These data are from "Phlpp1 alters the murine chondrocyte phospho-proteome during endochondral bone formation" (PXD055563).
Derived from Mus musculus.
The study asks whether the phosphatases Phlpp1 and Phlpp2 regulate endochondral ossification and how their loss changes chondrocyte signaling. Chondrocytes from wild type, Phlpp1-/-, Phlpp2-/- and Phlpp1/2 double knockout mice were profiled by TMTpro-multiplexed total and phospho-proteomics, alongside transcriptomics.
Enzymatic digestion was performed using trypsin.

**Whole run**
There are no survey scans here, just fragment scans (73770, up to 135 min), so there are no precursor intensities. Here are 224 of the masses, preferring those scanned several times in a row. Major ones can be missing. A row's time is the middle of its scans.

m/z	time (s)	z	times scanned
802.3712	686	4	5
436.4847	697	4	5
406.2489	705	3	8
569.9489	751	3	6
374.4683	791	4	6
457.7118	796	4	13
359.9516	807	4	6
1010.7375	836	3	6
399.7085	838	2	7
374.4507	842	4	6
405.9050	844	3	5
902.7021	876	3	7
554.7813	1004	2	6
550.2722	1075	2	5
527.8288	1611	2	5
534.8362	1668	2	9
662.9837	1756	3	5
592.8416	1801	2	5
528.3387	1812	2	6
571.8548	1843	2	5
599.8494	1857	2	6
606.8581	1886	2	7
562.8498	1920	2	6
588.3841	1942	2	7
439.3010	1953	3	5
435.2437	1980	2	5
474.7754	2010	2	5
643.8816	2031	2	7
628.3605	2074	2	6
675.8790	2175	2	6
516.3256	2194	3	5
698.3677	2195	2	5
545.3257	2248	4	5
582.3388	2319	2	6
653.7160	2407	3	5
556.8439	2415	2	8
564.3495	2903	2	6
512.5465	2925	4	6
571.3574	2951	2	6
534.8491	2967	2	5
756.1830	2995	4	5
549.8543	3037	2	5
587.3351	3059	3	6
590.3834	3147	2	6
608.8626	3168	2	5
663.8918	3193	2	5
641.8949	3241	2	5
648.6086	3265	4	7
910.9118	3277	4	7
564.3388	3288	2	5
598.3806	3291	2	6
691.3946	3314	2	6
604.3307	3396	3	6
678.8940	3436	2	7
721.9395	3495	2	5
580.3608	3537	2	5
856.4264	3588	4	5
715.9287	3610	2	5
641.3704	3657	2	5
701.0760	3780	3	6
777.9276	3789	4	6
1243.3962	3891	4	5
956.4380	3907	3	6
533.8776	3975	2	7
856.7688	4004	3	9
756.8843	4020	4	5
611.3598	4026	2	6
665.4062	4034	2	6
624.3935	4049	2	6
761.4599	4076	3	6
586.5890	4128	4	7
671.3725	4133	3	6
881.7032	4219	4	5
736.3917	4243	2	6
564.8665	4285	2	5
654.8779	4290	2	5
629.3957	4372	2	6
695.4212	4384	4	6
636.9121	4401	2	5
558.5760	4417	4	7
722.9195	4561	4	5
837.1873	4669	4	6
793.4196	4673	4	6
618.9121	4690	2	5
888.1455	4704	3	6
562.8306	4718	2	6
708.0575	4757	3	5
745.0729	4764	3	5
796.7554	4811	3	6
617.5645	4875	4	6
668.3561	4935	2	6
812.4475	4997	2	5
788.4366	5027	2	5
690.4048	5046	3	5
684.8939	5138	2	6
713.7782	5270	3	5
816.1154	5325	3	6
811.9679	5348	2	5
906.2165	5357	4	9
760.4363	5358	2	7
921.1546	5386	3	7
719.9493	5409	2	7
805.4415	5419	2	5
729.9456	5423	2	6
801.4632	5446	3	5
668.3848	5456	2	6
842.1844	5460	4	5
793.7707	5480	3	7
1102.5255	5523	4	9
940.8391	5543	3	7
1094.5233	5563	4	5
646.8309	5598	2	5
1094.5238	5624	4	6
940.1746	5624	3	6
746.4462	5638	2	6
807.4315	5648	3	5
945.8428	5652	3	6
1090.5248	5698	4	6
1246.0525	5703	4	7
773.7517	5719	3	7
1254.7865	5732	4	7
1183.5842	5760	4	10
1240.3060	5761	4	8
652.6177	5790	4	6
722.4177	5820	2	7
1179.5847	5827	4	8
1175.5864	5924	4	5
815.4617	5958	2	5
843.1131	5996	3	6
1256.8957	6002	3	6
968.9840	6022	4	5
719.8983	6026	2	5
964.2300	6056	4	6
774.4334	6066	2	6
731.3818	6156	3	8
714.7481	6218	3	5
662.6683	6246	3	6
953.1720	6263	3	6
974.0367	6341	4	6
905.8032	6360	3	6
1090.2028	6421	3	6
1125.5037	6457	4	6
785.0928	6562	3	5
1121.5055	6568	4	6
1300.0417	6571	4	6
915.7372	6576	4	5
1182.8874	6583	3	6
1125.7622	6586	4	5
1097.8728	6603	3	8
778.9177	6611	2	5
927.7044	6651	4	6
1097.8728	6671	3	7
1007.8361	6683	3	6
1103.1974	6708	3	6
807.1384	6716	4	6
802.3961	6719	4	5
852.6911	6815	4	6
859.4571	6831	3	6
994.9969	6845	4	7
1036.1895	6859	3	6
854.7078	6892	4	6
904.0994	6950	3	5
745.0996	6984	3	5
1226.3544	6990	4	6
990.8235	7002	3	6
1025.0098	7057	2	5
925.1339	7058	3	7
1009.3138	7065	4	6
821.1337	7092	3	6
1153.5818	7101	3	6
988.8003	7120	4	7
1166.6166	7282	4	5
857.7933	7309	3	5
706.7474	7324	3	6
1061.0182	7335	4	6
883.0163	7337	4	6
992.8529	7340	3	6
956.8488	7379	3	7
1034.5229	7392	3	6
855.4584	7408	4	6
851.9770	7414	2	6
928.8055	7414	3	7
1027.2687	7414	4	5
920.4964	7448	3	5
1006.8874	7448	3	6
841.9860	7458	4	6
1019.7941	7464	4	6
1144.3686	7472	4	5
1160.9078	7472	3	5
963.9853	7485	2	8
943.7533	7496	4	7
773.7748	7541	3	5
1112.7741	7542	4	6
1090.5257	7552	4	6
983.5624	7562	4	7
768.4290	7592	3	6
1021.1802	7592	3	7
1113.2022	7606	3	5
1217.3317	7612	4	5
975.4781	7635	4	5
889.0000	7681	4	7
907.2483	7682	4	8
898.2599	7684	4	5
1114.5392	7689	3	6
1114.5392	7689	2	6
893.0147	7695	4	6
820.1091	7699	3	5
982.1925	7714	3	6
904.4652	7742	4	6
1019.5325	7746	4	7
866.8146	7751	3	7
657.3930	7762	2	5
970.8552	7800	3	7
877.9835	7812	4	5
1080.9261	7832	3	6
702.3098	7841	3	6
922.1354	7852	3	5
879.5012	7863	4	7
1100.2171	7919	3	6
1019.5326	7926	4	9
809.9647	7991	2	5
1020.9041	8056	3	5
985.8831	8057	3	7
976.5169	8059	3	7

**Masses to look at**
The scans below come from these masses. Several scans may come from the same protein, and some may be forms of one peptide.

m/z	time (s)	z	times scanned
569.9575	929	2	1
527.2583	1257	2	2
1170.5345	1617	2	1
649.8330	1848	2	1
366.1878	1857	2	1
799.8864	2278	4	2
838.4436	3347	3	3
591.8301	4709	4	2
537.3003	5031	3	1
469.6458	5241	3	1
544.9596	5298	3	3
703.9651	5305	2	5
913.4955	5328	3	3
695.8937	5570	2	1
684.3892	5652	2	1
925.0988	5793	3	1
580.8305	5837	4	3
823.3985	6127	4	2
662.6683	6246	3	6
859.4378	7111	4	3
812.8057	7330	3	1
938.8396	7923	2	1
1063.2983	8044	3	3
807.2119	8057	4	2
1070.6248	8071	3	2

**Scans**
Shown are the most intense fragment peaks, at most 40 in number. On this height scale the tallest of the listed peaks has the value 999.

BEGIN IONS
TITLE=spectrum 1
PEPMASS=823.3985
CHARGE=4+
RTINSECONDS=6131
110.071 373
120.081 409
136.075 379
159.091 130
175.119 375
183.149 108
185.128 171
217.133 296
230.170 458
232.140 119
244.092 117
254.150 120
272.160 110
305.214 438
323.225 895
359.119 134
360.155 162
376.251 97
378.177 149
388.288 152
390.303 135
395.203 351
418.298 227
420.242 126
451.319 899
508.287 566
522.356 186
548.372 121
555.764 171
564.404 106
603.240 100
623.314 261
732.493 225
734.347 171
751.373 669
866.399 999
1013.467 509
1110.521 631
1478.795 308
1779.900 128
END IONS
Ions assigned:
  175.12 y1+ +R
  232.14 y2+ +G
  395.20 y3+ +Y
  508.29 y4+ +I
  623.31 y5+ +D
  751.37 y6+ +Q
  866.40 y7+ +D
  1013.47 y8+ +F
  1110.52 y9+ +P
  555.76 y9++
  418.30 b1+ +(+304.21)-L
  1478.80 b11+
  1779.90 b13+ +WD
  378.18 y3-NH3+
  734.35 y6-NH3+
  390.30 a1+
  548.37 a3+
  244.09 DQ internal
  359.12 DQD internal
  360.16 PFD internal
  603.24 PFDQD internal
  110.07 immonium H
  120.08 immonium F
  136.08 immonium Y
  159.09 immonium W
  305.21 cleaved tag
Call: (+304.21)-LASVFHATAFEWDTEGNPFDQDIYGR
Match confidence: fairly confident

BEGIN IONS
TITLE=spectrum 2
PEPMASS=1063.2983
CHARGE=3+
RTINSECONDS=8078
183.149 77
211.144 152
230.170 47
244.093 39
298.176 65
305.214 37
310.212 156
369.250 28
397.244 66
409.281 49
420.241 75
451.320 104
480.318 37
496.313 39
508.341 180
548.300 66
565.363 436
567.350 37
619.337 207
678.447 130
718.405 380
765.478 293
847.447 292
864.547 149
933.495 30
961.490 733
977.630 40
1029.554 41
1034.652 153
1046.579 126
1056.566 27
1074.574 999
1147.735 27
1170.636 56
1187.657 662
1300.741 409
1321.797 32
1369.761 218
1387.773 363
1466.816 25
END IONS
Ions assigned:
  451.32 y1+ +K(+304.21)
  508.34 y2+ +G
  565.36 y3+ +G
  678.45 y4+ +L
  765.48 y5+ +S
  864.55 y6+ +V
  977.63 y7+ +L
  1034.65 y8+ +G
  1147.74 y9+ +L
  1321.80 y11+ +SS
  420.24 b1+ +(+304.21)-D
  548.30 b2+ +Q
  619.34 b3+ +A
  718.41 b4+ +V
  847.45 b5+ +E
  961.49 b6+ +N
  1074.57 b7+ +I
  1187.66 b8+ +L
  1300.74 b9+ +L
  1387.77 b10+ +S
  480.32 y7-H2O++
  1056.57 b7-H2O+
  1170.64 b8-NH3+
  1369.76 b10-H2O+
  1466.82 b11-H2O+
  933.50 a6+
  1046.58 a7+
  183.15 PL-CO internal
  211.14 PL internal
  244.09 EN internal
  298.18 LSP internal
  310.21 PLV internal
  397.24 SPLV internal
  409.28 PLVV internal
  567.35 PLVVAS internal
  305.21 cleaved tag
Call: (+304.21)-DQAVENILLSPLVVASSLGLVSLGGK(+304.21)
Match confidence: confident

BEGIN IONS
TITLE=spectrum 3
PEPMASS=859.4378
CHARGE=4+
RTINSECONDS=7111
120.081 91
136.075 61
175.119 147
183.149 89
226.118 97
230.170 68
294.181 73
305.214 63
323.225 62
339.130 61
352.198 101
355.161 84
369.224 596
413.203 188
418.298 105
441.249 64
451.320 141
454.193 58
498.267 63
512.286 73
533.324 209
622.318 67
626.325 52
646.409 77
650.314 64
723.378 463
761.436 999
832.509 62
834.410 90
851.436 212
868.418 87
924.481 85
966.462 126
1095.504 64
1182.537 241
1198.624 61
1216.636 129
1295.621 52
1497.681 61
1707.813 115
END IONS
Ions assigned:
  175.12 y1+ +R
  369.22 y3+ +PP
  498.27 y4+ +E
  626.33 y5+ +Q
  723.38 y6+ +P
  851.44 y7+ +Q
  966.46 y8+ +D
  1095.50 y9+ +E
  1182.54 y10+ +S
  1295.62 y11+ +I
  1497.68 y13+ +SD
  1707.81 y15+ +PL
  418.30 b1+ +(+304.21)-L
  533.32 b2+ +D
  646.41 b3+ +L
  761.44 b4+ +D
  1216.64 b9+
  352.20 y3-NH3+
  834.41 y7-NH3+
  1198.62 b9-H2O+
  226.12 QP internal
  294.18 PPV internal
  355.16 PQE internal
  413.20 PLSD internal
  441.25 PPVF internal
  454.19 PDSGP internal
  512.29 PPVFA internal
  120.08 immonium F
  305.21 cleaved tag
Call: (+304.21)-LDLDVPDSGPPVFAPLSDISEDQPQEPPR
Match confidence: confident

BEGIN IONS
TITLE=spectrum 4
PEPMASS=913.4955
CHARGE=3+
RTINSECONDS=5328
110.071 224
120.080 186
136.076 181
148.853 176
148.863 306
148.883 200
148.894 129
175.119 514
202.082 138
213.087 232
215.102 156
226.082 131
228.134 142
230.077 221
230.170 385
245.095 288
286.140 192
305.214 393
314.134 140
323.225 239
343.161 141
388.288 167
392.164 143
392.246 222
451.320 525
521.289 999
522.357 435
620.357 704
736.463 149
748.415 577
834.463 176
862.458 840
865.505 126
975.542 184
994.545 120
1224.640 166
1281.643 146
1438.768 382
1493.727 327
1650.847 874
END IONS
Ions assigned:
  175.12 y1+ +R
  736.46 y3+ +K(+304.21)E
  865.51 y4+ +E
  994.55 y5+ +E
  1224.64 y7+ +TE
  1438.77 y9+ +TI
  1650.85 y11+ +PD
  392.25 b1+ +(+304.21)-S
  521.29 b2+ +E
  620.36 b3+ +V
  748.42 b4+ +Q
  862.46 b5+ +N
  975.54 b6+ +L
  834.46 a5+
  213.09 PD internal
  228.13 VQ internal
  314.13 PDT internal
  305.21 cleaved tag
Call: (+304.21)-SEVQNLLPDTITEEEK(+304.21)ER
Match confidence: confident

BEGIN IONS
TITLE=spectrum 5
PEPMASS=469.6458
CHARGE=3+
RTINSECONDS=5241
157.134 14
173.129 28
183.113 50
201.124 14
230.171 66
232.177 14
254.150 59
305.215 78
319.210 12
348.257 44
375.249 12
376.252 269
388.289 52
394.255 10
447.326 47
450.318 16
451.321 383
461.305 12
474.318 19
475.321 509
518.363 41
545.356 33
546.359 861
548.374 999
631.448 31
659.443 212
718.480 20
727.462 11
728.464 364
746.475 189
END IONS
Ions assigned:
  451.32 y1+ +K(+304.21)
  548.37 y2+ +P
  376.25 b1+ +(+304.21)-A
  475.32 b2+ +V
  546.36 b3+ +A
  659.44 b4+ +I
  746.48 b5+ +S
  728.46 b5-H2O+
  348.26 a1+
  447.33 a2+
  518.36 a3+
  631.45 a4+
  718.48 a5+
  173.13 IS-CO internal
  183.11 IS-H2O internal
  201.12 IS internal
  305.22 cleaved tag
Call: (+304.21)-AVAISLPK(+304.21)
Match confidence: confident

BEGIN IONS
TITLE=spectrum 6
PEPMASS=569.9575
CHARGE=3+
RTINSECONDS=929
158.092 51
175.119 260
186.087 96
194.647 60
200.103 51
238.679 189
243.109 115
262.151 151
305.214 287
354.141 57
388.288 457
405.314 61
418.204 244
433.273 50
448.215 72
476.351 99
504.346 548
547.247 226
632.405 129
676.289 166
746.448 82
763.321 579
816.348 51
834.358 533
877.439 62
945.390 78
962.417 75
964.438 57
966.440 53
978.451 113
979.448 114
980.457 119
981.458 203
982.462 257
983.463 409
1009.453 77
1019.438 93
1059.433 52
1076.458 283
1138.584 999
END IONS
Ions assigned:
  175.12 y1+ +R
  418.20 y4+ +GAD
  547.25 y5+ +E
  676.29 y6+ +E
  763.32 y7+ +S
  834.36 y8+ +A
  962.42 y9+ +Q
  1019.44 y10+ +G
  1076.46 y11+ +G
  504.35 b2+ +(+304.21)-KA
  632.41 b3+ +Q
  746.45 b5+ +GG
  158.09 y1-NH3+
  816.35 y8-H2O+
  945.39 y9-NH3+
  1059.43 y11-NH3+
  405.31 a1+
  476.35 a2+
  186.09 QG internal
  200.10 AQ internal
  243.11 QGG internal
  305.21 cleaved tag
Call: (+304.21)-KAQGGQASEEGADR
Match confidence: leaning
Not ruled out: K(+304.21)AQGGQASEEGADR, doubtful
The peaks do not settle the modification site.

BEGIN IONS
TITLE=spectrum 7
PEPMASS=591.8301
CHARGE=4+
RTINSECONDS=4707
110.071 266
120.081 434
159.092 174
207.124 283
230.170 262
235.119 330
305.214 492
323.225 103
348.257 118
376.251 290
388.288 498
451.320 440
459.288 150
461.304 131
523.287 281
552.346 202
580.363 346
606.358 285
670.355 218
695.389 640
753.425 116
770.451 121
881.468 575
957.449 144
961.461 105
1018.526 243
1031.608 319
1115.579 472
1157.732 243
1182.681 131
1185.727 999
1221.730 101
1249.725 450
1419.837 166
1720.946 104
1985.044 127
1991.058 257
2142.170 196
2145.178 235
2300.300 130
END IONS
Ions assigned:
  451.32 y1+ +K(+304.21)
  580.36 y2+ +E
  695.39 y3+ +D
  881.47 y4+ +W
  1018.53 y5+ +H
  1115.58 y6+ +P
  376.25 b1+ +(+304.21)-A
  523.29 b2+ +M(+15.99)
  670.36 b3+ +F
  1249.73 b5+ +FK(+304.21)
  459.29 b2-CH4SO+
  606.36 b3-CH4SO+
  753.43 b4-CH4SO+
  1185.73 b5-CH4SO+
  1419.84 b7-CH4SO+
  1720.95 b9-CH4SO+
  348.26 a1+
  1221.73 a5+
  207.12 PH-CO internal
  235.12 PH internal
  110.07 immonium H
  120.08 immonium F
  159.09 immonium W
  305.21 cleaved tag
Call: (+304.21)-AM(+15.99)FFK(+304.21)PHWDEK(+304.21)
Match confidence: confident

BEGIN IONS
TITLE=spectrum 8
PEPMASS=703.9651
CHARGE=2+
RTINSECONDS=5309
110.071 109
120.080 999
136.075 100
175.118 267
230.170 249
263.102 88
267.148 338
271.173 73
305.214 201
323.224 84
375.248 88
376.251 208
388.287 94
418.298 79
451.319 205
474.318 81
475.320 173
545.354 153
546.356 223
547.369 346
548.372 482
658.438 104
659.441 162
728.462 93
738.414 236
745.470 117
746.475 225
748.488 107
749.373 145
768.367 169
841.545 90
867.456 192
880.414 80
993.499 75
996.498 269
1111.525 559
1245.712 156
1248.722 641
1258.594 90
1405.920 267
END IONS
Same neutral mass as scan 5, in a different charge state. Recurring here: scan 5's b1+, b2+, b3+, b4+, b5+, y1+ and y2+.
Ions assigned:
  451.32 y1+ +K(+304.21)
  548.37 y2+ +P
  748.49 y4+ +SL
  376.25 b1+ +(+304.21)-A
  475.32 b2+ +V
  546.36 b3+ +A
  659.44 b4+ +I
  746.48 b5+ +S
  728.46 b5-H2O+
  841.55 b6-H2O+
  305.21 cleaved tag
Call: (+304.21)-AVAISLPK(+304.21)
Match confidence: confident

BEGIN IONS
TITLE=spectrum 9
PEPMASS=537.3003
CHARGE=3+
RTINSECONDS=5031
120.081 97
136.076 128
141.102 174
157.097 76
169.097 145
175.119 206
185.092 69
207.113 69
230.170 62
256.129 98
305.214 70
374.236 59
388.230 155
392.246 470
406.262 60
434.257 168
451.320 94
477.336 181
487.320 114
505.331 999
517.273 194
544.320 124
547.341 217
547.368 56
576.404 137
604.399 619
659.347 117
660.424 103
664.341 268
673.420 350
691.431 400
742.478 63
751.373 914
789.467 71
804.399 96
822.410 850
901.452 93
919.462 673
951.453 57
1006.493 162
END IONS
Ions assigned:
  175.12 y1+ +R
  388.23 y3+ +NV
  517.27 y4+ +E
  664.34 y5+ +F
  751.37 y6+ +S
  822.41 y7+ +A
  919.46 y8+ +P
  1006.49 y9+ +S
  392.25 b1+ +(+304.21)-S
  505.33 b2+ +L
  604.40 b3+ +V
  691.43 b4+ +S
  804.40 y7-H2O+
  901.45 y8-H2O+
  487.32 b2-H2O+
  673.42 b4-H2O+
  477.34 a2+
  576.40 a3+
  141.10 PA-CO internal
  157.10 SP-CO internal
  169.10 PA internal
  185.09 SP internal
  256.13 SPA internal
  120.08 immonium F
  305.21 cleaved tag
Call: (+304.21)-SLVSPASFENVR
Match confidence: confident

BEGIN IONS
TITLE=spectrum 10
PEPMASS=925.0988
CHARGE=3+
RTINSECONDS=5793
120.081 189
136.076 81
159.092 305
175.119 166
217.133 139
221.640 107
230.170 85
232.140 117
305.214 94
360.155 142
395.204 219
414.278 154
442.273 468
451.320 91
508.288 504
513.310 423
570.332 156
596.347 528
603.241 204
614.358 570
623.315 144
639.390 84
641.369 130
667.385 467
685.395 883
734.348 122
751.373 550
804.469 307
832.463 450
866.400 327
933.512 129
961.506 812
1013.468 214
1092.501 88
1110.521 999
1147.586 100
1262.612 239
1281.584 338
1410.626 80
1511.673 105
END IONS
Against scan 1, this peptide measures about 517.29 Da lighter. Shared peaks include that scan's y2+, y3+, y4+, y5+, y6+, y7+, y8+ and y9+. Shifted by that mass: that scan's b11+ to 961.51 (b6+ here), b13+ to 1262.61 (b8+ here).
Ions assigned:
  175.12 y1+ +R
  232.14 y2+ +G
  395.20 y3+ +Y
  508.29 y4+ +I
  623.32 y5+ +D
  751.37 y6+ +Q
  866.40 y7+ +D
  1013.47 y8+ +F
  1110.52 y9+ +P
  1281.58 y11+ +GN
  1410.63 y12+ +E
  1511.67 y13+ +T
  442.27 b1+ +(+304.21)-H
  221.64 b1++
  513.31 b2+ +A
  614.36 b3+ +T
  685.40 b4+ +A
  832.46 b5+ +F
  961.51 b6+ +E
  1147.59 b7+ +W
  1262.61 b8+ +D
  734.35 y6-NH3+
  1092.50 y9-H2O+
  596.35 b3-H2O+
  667.39 b4-H2O+
  414.28 a1+
  804.47 a5+
  933.51 a6+
  360.16 PFD internal
  603.24 PFDQD internal
  120.08 immonium F
  136.08 immonium Y
  159.09 immonium W
  305.21 cleaved tag
Call: (+304.21)-HATAFEWDTEGNPFDQDIYGR
Match confidence: confident

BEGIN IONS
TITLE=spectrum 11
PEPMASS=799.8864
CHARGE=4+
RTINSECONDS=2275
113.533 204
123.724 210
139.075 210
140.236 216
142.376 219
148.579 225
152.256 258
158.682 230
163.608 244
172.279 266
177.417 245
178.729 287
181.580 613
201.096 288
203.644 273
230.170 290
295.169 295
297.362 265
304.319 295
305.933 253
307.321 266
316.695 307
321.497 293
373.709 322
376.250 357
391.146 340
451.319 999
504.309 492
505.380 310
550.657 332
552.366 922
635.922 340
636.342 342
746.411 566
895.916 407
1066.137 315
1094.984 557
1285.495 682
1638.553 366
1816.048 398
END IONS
Ions assigned:
  451.32 y1+ +K(+304.21)
  552.37 y2+ +T
  376.25 b1+ +(+304.21)-A
  504.31 b2+ +Q
  746.41 b5+ +GGQ
  895.92 b16++
  1094.98 b20++
Call: (+304.21)-AQGGQASEEGADRN(+0.98)GGPGEDAAEGQTK(+304.21)
Match confidence: fairly confident

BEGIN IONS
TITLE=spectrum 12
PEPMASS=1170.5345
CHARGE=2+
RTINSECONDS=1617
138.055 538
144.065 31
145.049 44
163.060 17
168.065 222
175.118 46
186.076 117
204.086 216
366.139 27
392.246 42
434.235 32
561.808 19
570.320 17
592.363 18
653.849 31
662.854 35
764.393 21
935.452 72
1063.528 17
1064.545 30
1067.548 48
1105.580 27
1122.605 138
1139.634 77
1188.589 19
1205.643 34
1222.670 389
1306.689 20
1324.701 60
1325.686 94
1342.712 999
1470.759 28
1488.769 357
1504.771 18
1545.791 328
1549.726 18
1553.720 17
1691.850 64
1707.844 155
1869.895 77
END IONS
Ions assigned:
  175.12 y1+ +R
  434.24 y4+ +STA
  392.25 b1+ +(+304.21)-S
  592.36 b3+ +LS
  138.06 oxonium HexNAc fragment
  144.07 oxonium HexNAc fragment
  168.07 oxonium HexNAc-2H2O
  186.08 oxonium HexNAc-H2O
  204.09 oxonium HexNAc
  366.14 oxonium HexHexNAc
  570.32 Y0++
  935.45 Y4++
  1139.63 Y0+
  1342.71 Y1+
  1488.77 Y1+Fuc+
  1545.79 Y2+
  1691.85 Y2+Fuc+
  1707.84 Y3+
  1869.90 Y4+
Call: (+304.21)-SLSN(+1200.43)STAR
Match confidence: fairly confident

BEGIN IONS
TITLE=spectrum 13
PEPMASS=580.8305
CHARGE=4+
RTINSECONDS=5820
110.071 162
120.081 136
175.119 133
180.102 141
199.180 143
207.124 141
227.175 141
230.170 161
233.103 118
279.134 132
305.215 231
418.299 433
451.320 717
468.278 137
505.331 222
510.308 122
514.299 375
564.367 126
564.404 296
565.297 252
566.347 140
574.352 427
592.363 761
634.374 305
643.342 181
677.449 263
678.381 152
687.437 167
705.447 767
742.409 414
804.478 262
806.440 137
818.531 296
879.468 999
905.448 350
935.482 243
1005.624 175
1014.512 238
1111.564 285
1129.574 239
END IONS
Ions assigned:
  175.12 y1+ +R
  514.30 y4+ +PLE
  643.34 y5+ +E
  742.41 y6+ +V
  879.47 y7+ +H
  1129.57 y9+ +PH(+15.99)
  565.30 y9++
  418.30 b1+ +(+304.21)-L
  505.33 b2+ +S
  592.36 b3+ +S
  705.45 b4+ +L
  818.53 b5+ +I
  1014.51 y8-H2O+
  1111.56 y9-H2O+
  574.35 b3-H2O+
  687.44 b4-H2O+
  564.37 a3+
  677.45 a4+
  199.18 LI-CO internal
  227.18 LI internal
  110.07 immonium H
  305.22 cleaved tag
Call: (+304.21)-LSSLIILM(+15.99)PH(+15.99)HVEPLER
Match confidence: tentative
Not ruled out: (+304.21)-LSSLIILM(+15.99)P(+15.99)HHVEPLER, doubtful
The peaks do not settle the modification site.

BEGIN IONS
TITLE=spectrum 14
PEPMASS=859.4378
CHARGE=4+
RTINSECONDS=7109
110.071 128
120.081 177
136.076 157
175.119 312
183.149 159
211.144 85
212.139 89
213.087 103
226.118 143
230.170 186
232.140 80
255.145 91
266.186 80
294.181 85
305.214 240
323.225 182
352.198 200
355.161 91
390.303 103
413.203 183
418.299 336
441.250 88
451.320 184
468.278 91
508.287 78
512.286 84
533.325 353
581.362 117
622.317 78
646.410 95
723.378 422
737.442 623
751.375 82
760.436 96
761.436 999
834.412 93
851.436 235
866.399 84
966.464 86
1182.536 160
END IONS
Same precursor as scan 3 and at about the same time. Shared peaks include that scan's b2+, b3+, b4+, y1+, y6+, y7+, y8+ and y10+.
Ions assigned:
  175.12 y1+ +R
  723.38 y6+
  851.44 y7+ +Q
  966.46 y8+ +D
  1182.54 y10+ +SE
  418.30 b1+ +(+304.21)-L
  533.33 b2+ +D
  646.41 b3+ +L
  761.44 b4+ +D
  255.15 y2-NH3+
  352.20 y3-NH3+
  834.41 y7-NH3+
  390.30 a1+
  183.15 PL-CO internal
  211.14 PL internal
  213.09 PD internal
  226.12 QP internal
  294.18 PPV internal
  355.16 PQE internal
  413.20 PLSD internal
  441.25 PPVF internal
  512.29 PPVFA internal
  120.08 immonium F
  305.21 cleaved tag
Call: (+304.21)-LDLDVPDSGPPVFAPLSDISEDQPQEPPR
Match confidence: fairly confident

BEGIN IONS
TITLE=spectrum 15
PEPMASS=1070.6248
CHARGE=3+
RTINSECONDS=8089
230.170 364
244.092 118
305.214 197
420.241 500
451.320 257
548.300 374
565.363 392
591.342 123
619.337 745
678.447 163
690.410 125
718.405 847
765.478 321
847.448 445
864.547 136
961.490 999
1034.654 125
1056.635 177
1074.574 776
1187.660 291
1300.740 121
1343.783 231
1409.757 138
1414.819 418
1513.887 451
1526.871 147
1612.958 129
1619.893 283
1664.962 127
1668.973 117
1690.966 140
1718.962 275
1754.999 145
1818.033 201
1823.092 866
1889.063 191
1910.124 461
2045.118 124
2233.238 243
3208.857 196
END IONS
Ions assigned: no ion series assigned
Call: no reliable match

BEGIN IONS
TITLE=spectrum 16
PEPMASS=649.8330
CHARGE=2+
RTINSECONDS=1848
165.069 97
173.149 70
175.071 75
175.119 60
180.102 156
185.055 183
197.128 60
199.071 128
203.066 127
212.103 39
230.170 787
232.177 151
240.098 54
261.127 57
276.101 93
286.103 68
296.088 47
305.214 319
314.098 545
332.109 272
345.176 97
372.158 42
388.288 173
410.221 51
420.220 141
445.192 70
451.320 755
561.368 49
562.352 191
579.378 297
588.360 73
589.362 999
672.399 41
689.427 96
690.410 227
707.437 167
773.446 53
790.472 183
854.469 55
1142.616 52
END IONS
Ions assigned: no ion series assigned
Call: no reliable match

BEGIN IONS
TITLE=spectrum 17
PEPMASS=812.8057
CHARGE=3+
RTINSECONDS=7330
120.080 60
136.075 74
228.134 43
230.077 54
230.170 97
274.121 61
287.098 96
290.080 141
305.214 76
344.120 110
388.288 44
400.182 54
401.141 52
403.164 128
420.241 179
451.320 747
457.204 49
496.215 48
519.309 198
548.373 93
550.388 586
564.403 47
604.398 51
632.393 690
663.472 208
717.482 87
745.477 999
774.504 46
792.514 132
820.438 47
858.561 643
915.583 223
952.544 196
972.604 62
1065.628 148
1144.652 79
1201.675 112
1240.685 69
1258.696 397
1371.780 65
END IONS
Ions assigned:
  451.32 y1+ +K(+304.21)
  550.39 y2+ +V
  663.47 y3+ +I
  792.51 y4+ +E
  952.54 y5+ +C(+57.02)
  1065.63 y6+ +L
  420.24 b1+ +(+304.21)-D
  519.31 b2+ +V
  632.39 b3+ +L
  745.48 b4+ +I
  858.56 b5+ +L
  915.58 b6+ +G
  972.60 b7+ +G
  1144.65 b9+ +GD
  1201.68 b10+ +G
  1258.70 b11+ +G
  1371.78 b12+ +I
  774.50 y4-H2O+
  1240.69 b11-H2O+
  604.40 a3+
  717.48 a4+
  228.13 LGG internal
  230.08 GGD internal
  274.12 LC(+57.02) internal
  287.10 GGGD internal
  290.08 C(+57.02)E internal
  403.16 LC(+57.02)E internal
  305.21 cleaved tag
Call: (+304.21)-DVLILGGGDGGILC(+57.02)EIVK(+304.21)
Match confidence: confident

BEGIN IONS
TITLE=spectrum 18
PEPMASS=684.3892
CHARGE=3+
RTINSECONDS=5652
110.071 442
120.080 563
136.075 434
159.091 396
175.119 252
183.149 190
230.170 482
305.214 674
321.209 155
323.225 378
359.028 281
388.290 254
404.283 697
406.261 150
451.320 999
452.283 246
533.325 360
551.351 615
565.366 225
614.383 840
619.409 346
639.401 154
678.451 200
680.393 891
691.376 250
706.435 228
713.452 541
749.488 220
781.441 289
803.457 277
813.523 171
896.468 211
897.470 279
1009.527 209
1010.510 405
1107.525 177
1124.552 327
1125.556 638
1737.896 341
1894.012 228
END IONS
Ions assigned:
  451.32 y1+ +K(+304.21)
  614.38 y2+ +Y
  713.45 y3+ +V
  404.28 b1+ +(+304.21)-V
  551.35 b2+ +F
  680.39 b3+ +E
  781.44 b4+ +T
  896.47 b5+ +D
  1010.51 b6+ +N
  1124.55 b7+ +N
  1107.53 b7-NH3+
  120.08 immonium F
  136.08 immonium Y
  305.21 cleaved tag
  897.47 b5+ isotope
  1125.56 b7+ isotope
Call: (+304.21)-VFETDNNIVVYK(+304.21) picked at isotope +2
Match confidence: confident

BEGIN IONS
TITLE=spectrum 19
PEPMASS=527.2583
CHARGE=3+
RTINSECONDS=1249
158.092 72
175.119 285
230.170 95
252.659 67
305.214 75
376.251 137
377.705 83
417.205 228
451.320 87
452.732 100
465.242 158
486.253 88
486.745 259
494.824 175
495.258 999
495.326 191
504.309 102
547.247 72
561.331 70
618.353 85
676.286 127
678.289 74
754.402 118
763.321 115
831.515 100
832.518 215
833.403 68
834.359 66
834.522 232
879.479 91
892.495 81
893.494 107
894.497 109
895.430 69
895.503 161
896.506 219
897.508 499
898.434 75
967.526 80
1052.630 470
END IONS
Ions assigned:
  175.12 y1+ +R
  547.25 y5+
  676.29 y6+ +E
  763.32 y7+ +S
  834.36 y8+ +A
  376.25 b1+ +(+304.21)-A
  504.31 b2+ +Q
  561.33 b3+ +G
  618.35 b4+ +G
  158.09 y1-NH3+
  305.21 cleaved tag
Call: (+304.21)-AQGGQASEEGADR
Match confidence: confident

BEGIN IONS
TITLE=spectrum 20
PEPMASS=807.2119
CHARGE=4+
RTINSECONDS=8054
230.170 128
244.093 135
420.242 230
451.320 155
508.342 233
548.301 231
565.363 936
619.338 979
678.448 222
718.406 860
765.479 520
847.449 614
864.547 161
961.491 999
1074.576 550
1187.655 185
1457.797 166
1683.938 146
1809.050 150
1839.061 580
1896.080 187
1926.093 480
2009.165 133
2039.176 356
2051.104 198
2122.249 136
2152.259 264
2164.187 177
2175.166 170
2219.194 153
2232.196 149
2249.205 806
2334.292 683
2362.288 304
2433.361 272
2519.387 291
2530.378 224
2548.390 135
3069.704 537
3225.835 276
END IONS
Ions assigned: no ion series assigned
Call: no peptide assigned

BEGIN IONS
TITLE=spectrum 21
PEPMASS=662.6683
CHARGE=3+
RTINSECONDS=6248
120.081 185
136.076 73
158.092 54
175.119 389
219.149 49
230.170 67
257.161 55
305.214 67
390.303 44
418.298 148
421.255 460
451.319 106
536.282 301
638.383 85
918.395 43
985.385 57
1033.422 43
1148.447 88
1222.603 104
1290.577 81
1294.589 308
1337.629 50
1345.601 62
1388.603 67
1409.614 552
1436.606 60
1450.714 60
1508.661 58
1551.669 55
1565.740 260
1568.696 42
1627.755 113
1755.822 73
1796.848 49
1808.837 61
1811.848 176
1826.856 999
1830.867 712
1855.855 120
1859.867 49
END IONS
Ions assigned:
  175.12 y1+ +R
  421.26 y3+ +FV
  536.28 y4+ +D
  1568.70 y14+
  418.30 b1+ +(+304.21)-L
  638.38 b3+ +YG
  1450.71 b11+
  1565.74 b12+ +D
  158.09 y1-NH3+
  257.16 y2-NH3+
  1388.60 y13-NH3+
  1551.67 y14-NH3+
  390.30 a1+
  120.08 immonium F
  136.08 immonium Y
  305.21 cleaved tag
Call: (+304.21)-LYGPSSVSFADDFVR + a sodium ion in place of a proton (+21.982 Da) (site open)
Match confidence: tentative

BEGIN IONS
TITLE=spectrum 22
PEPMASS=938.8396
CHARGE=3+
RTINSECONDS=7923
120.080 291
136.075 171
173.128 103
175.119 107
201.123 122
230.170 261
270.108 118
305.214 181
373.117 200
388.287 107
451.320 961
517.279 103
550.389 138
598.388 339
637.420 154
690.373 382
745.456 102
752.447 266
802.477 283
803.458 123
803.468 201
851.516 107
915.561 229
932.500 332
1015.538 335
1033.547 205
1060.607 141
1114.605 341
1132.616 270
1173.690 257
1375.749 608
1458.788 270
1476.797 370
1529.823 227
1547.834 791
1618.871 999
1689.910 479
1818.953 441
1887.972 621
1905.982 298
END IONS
Ions assigned:
  451.32 y1+ +K(+304.21)
  550.39 y2+ +V
  637.42 y3+ +S
  752.45 y4+ +D
  851.52 y5+ +V
  690.37 b3+ +(+304.21)-EQQ
  803.46 b4+ +I
  932.50 b5+ +E
  1033.55 b6+ +T
  1132.62 b7+ +V
  1015.54 b6-H2O+
  1114.61 b7-H2O+
  305.21 cleaved tag
Call: (+304.21)-EQQIETVC(+57.02)ETIQSLVDSVK(+304.21)
Match confidence: confident

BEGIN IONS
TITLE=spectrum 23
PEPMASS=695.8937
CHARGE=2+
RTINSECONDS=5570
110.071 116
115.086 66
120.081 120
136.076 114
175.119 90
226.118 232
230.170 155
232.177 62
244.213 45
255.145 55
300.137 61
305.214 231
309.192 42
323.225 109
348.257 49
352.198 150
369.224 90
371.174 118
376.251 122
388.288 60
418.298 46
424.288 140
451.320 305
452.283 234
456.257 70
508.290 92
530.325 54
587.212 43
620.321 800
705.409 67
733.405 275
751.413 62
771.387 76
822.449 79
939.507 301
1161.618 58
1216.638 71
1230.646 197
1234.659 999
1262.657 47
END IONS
Ions assigned:
  175.12 y1+ +R
  369.22 y3+ +PP
  456.26 y4+ +S
  939.51 y9+
  452.28 b1+ +(+304.21)-F
  751.41 b4+ +PMA
  822.45 b5+ +A
  255.15 y2-NH3+
  352.20 y3-NH3+
  733.41 b4-H2O+
  424.29 a1+
  300.14 PMA internal
  371.17 PMAA internal
  120.08 immonium F
  305.21 cleaved tag
Call: (+304.21)-FPMAAISPPR
Match confidence: confident

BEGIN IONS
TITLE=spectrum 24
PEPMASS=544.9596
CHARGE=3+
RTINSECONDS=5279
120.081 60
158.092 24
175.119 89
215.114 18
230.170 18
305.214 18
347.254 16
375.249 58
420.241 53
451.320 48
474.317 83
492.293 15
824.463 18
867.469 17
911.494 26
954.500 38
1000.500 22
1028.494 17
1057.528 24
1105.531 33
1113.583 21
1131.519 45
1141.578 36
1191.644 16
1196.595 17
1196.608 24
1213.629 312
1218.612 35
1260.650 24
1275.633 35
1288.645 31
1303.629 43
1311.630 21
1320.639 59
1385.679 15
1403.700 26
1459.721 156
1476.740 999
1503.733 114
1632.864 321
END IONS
Ions assigned:
  175.12 y1+ +R
  492.29 y4+ +FIG
  1191.64 y11+
  1028.49 b7+
  1141.58 b8+ +L
  1288.65 b9+ +F
  158.09 y1-NH3+
  215.11 y2-NH3+
  1000.50 a7+
  1113.58 a8+
  1260.65 a9+
  1632.86 parent+
  120.08 immonium F
  305.21 cleaved tag
Call: (+304.21)-DNQSGSLLFIGR with a sodium ion in place of a proton (+21.982 Da) (unlocalised)
Match confidence: tentative

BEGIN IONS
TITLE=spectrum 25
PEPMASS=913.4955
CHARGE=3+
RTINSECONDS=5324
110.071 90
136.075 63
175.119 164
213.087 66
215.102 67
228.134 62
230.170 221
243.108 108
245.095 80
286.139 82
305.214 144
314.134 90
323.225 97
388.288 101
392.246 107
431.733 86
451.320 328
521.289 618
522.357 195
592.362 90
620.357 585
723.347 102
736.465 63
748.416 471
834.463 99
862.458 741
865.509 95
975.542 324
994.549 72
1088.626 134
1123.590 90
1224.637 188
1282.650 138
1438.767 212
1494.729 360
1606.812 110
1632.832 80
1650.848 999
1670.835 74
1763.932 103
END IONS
The same precursor as scan 4 and at about the same time. The peaks in common include that scan's b6+, y1+, y3+, y4+, y5+, y7+, y9+ and y11+.
Ions assigned:
  175.12 y1+ +R
  736.47 y3+ +K(+304.21)E
  865.51 y4+ +E
  994.55 y5+ +E
  1123.59 y6+ +E
  1224.64 y7+ +T
  1438.77 y9+ +TI
  1650.85 y11+ +PD
  1763.93 y12+ +L
  392.25 b1+ +(+304.21)-S
  521.29 b2+ +E
  620.36 b3+ +V
  748.42 b4+ +Q
  862.46 b5+ +N
  975.54 b6+ +L
  1088.63 b7+ +L
  1632.83 y11-H2O+
  592.36 a3+
  834.46 a5+
  213.09 PD internal
  228.13 VQ internal
  243.11 QN internal
  314.13 PDT internal
  305.21 cleaved tag
Call: (+304.21)-SEVQNLLPDTITEEEK(+304.21)ER
Match confidence: confident

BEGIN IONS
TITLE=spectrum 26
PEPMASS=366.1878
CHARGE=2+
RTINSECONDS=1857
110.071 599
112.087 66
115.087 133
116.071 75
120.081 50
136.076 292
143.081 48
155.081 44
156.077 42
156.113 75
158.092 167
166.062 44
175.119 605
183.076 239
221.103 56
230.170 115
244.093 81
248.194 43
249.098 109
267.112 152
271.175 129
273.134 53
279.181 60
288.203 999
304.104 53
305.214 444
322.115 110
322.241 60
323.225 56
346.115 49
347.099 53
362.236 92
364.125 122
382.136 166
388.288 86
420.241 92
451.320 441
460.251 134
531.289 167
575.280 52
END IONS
Ions assigned:
  175.12 y1+ +R
  288.20 y2+ +L
  460.25 y4+ +GD
  531.29 y5+ +A
  158.09 y1-NH3+
  271.18 y2-NH3+
  183.08 b2-H2O+
  244.09 AGD internal
  112.09 immonium R-NH3
Call: (+42.01)-SAAGDLR
Match confidence: confident

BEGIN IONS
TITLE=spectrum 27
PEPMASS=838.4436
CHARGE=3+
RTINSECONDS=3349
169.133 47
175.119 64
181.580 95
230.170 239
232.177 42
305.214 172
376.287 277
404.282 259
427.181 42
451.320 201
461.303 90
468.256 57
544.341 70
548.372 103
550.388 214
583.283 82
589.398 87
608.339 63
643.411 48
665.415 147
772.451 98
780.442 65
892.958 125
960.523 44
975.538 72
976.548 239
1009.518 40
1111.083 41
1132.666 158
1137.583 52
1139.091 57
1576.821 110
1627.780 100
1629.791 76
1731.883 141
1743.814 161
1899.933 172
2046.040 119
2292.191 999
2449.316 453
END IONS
Ions assigned:
  451.32 y1+ +K(+304.21)
  550.39 y2+ +V
  665.42 y3+ +D
  780.44 y4+ +D
  1132.67 y7+ +RPV
  1576.82 y11+
  404.28 b1+ +(+304.21)-V
  461.30 b2+ +G
  608.34 b3+ +M(+15.99)
  2046.04 y16-CH4SO+
  544.34 b3-CH4SO+
  643.41 b4-CH4SO+
  772.45 b5-CH4SO+
  1899.93 b15-CH4SO+
  376.29 a1+
  427.18 PVDD internal
  468.26 DRPV internal
  305.21 cleaved tag
Call: (+304.21)-VGM(+15.99)VETNSQDRPVDDVK(+304.21)
Match confidence: confident

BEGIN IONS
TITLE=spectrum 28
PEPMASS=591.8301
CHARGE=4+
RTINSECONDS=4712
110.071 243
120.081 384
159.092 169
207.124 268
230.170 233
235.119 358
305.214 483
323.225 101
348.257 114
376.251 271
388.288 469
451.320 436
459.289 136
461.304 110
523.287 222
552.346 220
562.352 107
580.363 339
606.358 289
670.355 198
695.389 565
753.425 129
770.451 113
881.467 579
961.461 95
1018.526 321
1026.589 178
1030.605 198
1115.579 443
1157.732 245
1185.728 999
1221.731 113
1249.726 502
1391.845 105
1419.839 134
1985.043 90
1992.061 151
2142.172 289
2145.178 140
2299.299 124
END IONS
Same precursor as scan 7 and at about the same time. Recurring here: that scan's b3+, b5+, y1+, y2+, y3+, y4+, y5+ and y6+.
Ions assigned:
  451.32 y1+ +K(+304.21)
  580.36 y2+ +E
  695.39 y3+ +D
  881.47 y4+ +W
  1018.53 y5+ +H
  1115.58 y6+ +P
  376.25 b1+ +(+304.21)-A
  523.29 b2+ +M(+15.99)
  670.36 b3+ +F
  1249.73 b5+ +FK(+304.21)
  562.35 y2-H2O+
  459.29 b2-CH4SO+
  606.36 b3-CH4SO+
  753.43 b4-CH4SO+
  1185.73 b5-CH4SO+
  1419.84 b7-CH4SO+
  348.26 a1+
  1221.73 a5+
  207.12 PH-CO internal
  235.12 PH internal
  110.07 immonium H
  120.08 immonium F
  159.09 immonium W
  305.21 cleaved tag
Call: (+304.21)-AM(+15.99)FFK(+304.21)PHWDEK(+304.21)
Match confidence: confident

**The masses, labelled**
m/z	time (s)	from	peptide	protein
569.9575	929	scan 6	(+304.21)-KAQGGQASEEGADR (site uncertain)	Lyar
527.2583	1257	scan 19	(+304.21)-AQGGQASEEGADR	Lyar
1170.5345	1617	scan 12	(+304.21)-SLSN(+1200.43)STAR	Serpinh1
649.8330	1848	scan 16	not assigned	-
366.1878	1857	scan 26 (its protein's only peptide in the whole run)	(+42.01)-SAAGDLR	Pts (rests on one peptide)
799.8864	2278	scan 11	(+304.21)-AQGGQASEEGADRN(+0.98)GGPGEDAAEGQTK(+304.21)	Lyar
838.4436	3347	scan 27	(+304.21)-VGM(+15.99)VETNSQDRPVDDVK(+304.21)	Ppil1
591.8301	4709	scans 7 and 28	(+304.21)-AM(+15.99)FFK(+304.21)PHWDEK(+304.21)	Serpinh1
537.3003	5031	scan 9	(+304.21)-SLVSPASFENVR	Rac1 (or a close relative)
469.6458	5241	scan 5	(+304.21)-AVAISLPK(+304.21)	Serpinh1
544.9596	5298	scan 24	(+304.21)-DNQSGSLLFIGR and a sodium ion in place of a proton (+21.982 Da), position not fixed by the fragments (only a guess)	Serpinh1, if the peptide is right
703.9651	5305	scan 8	(+304.21)-AVAISLPK(+304.21)	Serpinh1
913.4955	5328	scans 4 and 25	(+304.21)-SEVQNLLPDTITEEEK(+304.21)ER	Smg1
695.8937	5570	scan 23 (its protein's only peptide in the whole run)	(+304.21)-FPMAAISPPR	Mgat2 (rests on one peptide)
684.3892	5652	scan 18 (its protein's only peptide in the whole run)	(+304.21)-VFETDNNIVVYK(+304.21) picked at isotope +2	Pts (rests on one peptide)
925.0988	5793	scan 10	(+304.21)-HATAFEWDTEGNPFDQDIYGR	Serpinh1
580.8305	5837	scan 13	(+304.21)-LSSLIILM(+15.99)PH(+15.99)HVEPLER (only a guess)	Serpinh1, if the peptide is right
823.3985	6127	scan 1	(+304.21)-LASVFHATAFEWDTEGNPFDQDIYGR	Serpinh1
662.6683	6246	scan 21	(+304.21)-LYGPSSVSFADDFVR with a sodium ion in place of a proton (+21.982 Da) (unlocalised) (only a guess)	Serpinh1, if the peptide is right
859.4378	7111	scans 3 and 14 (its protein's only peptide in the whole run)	(+304.21)-LDLDVPDSGPPVFAPLSDISEDQPQEPPR	Plekho2 (rests on one peptide)
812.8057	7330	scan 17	(+304.21)-DVLILGGGDGGILC(+57.02)EIVK(+304.21)	Sms
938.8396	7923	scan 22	(+304.21)-EQQIETVC(+57.02)ETIQSLVDSVK(+304.21)	Smg1
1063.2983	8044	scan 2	(+304.21)-DQAVENILLSPLVVASSLGLVSLGGK(+304.21)	Serpinh1
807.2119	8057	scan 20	not assigned	-
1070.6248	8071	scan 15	not assigned	-

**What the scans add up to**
- Scans 1, 2, 5, 7, 8, 10, 12 and 28: 6 peptides of Serpin H1 (Serpinh1, P19324). These scans cover residues 60-85, 116-123, 202-212, 300-307 and 347-372 of its 417 residues. Scans 13, 21 and 24 may belong here too.
- Scans 4, 22 and 25: 2 peptides of Serine/threonine-protein kinase SMG1 (Smg1, Q8BKX6). These scans cover residues 1649-1666 and 3391-3409 of its 3658 residues.
- Scans 6, 11 and 19: 3 peptides of Cell growth-regulating nucleolar protein (Lyar, Q08288). These scans cover residues 246-273 of its 388 residues.
- Scans 18 and 26: 2 peptides of 6-pyruvoyl tetrahydrobiopterin synthase (Pts, Q9R1Z7). These scans cover residues 2-8 and 131-142 of its 144 residues.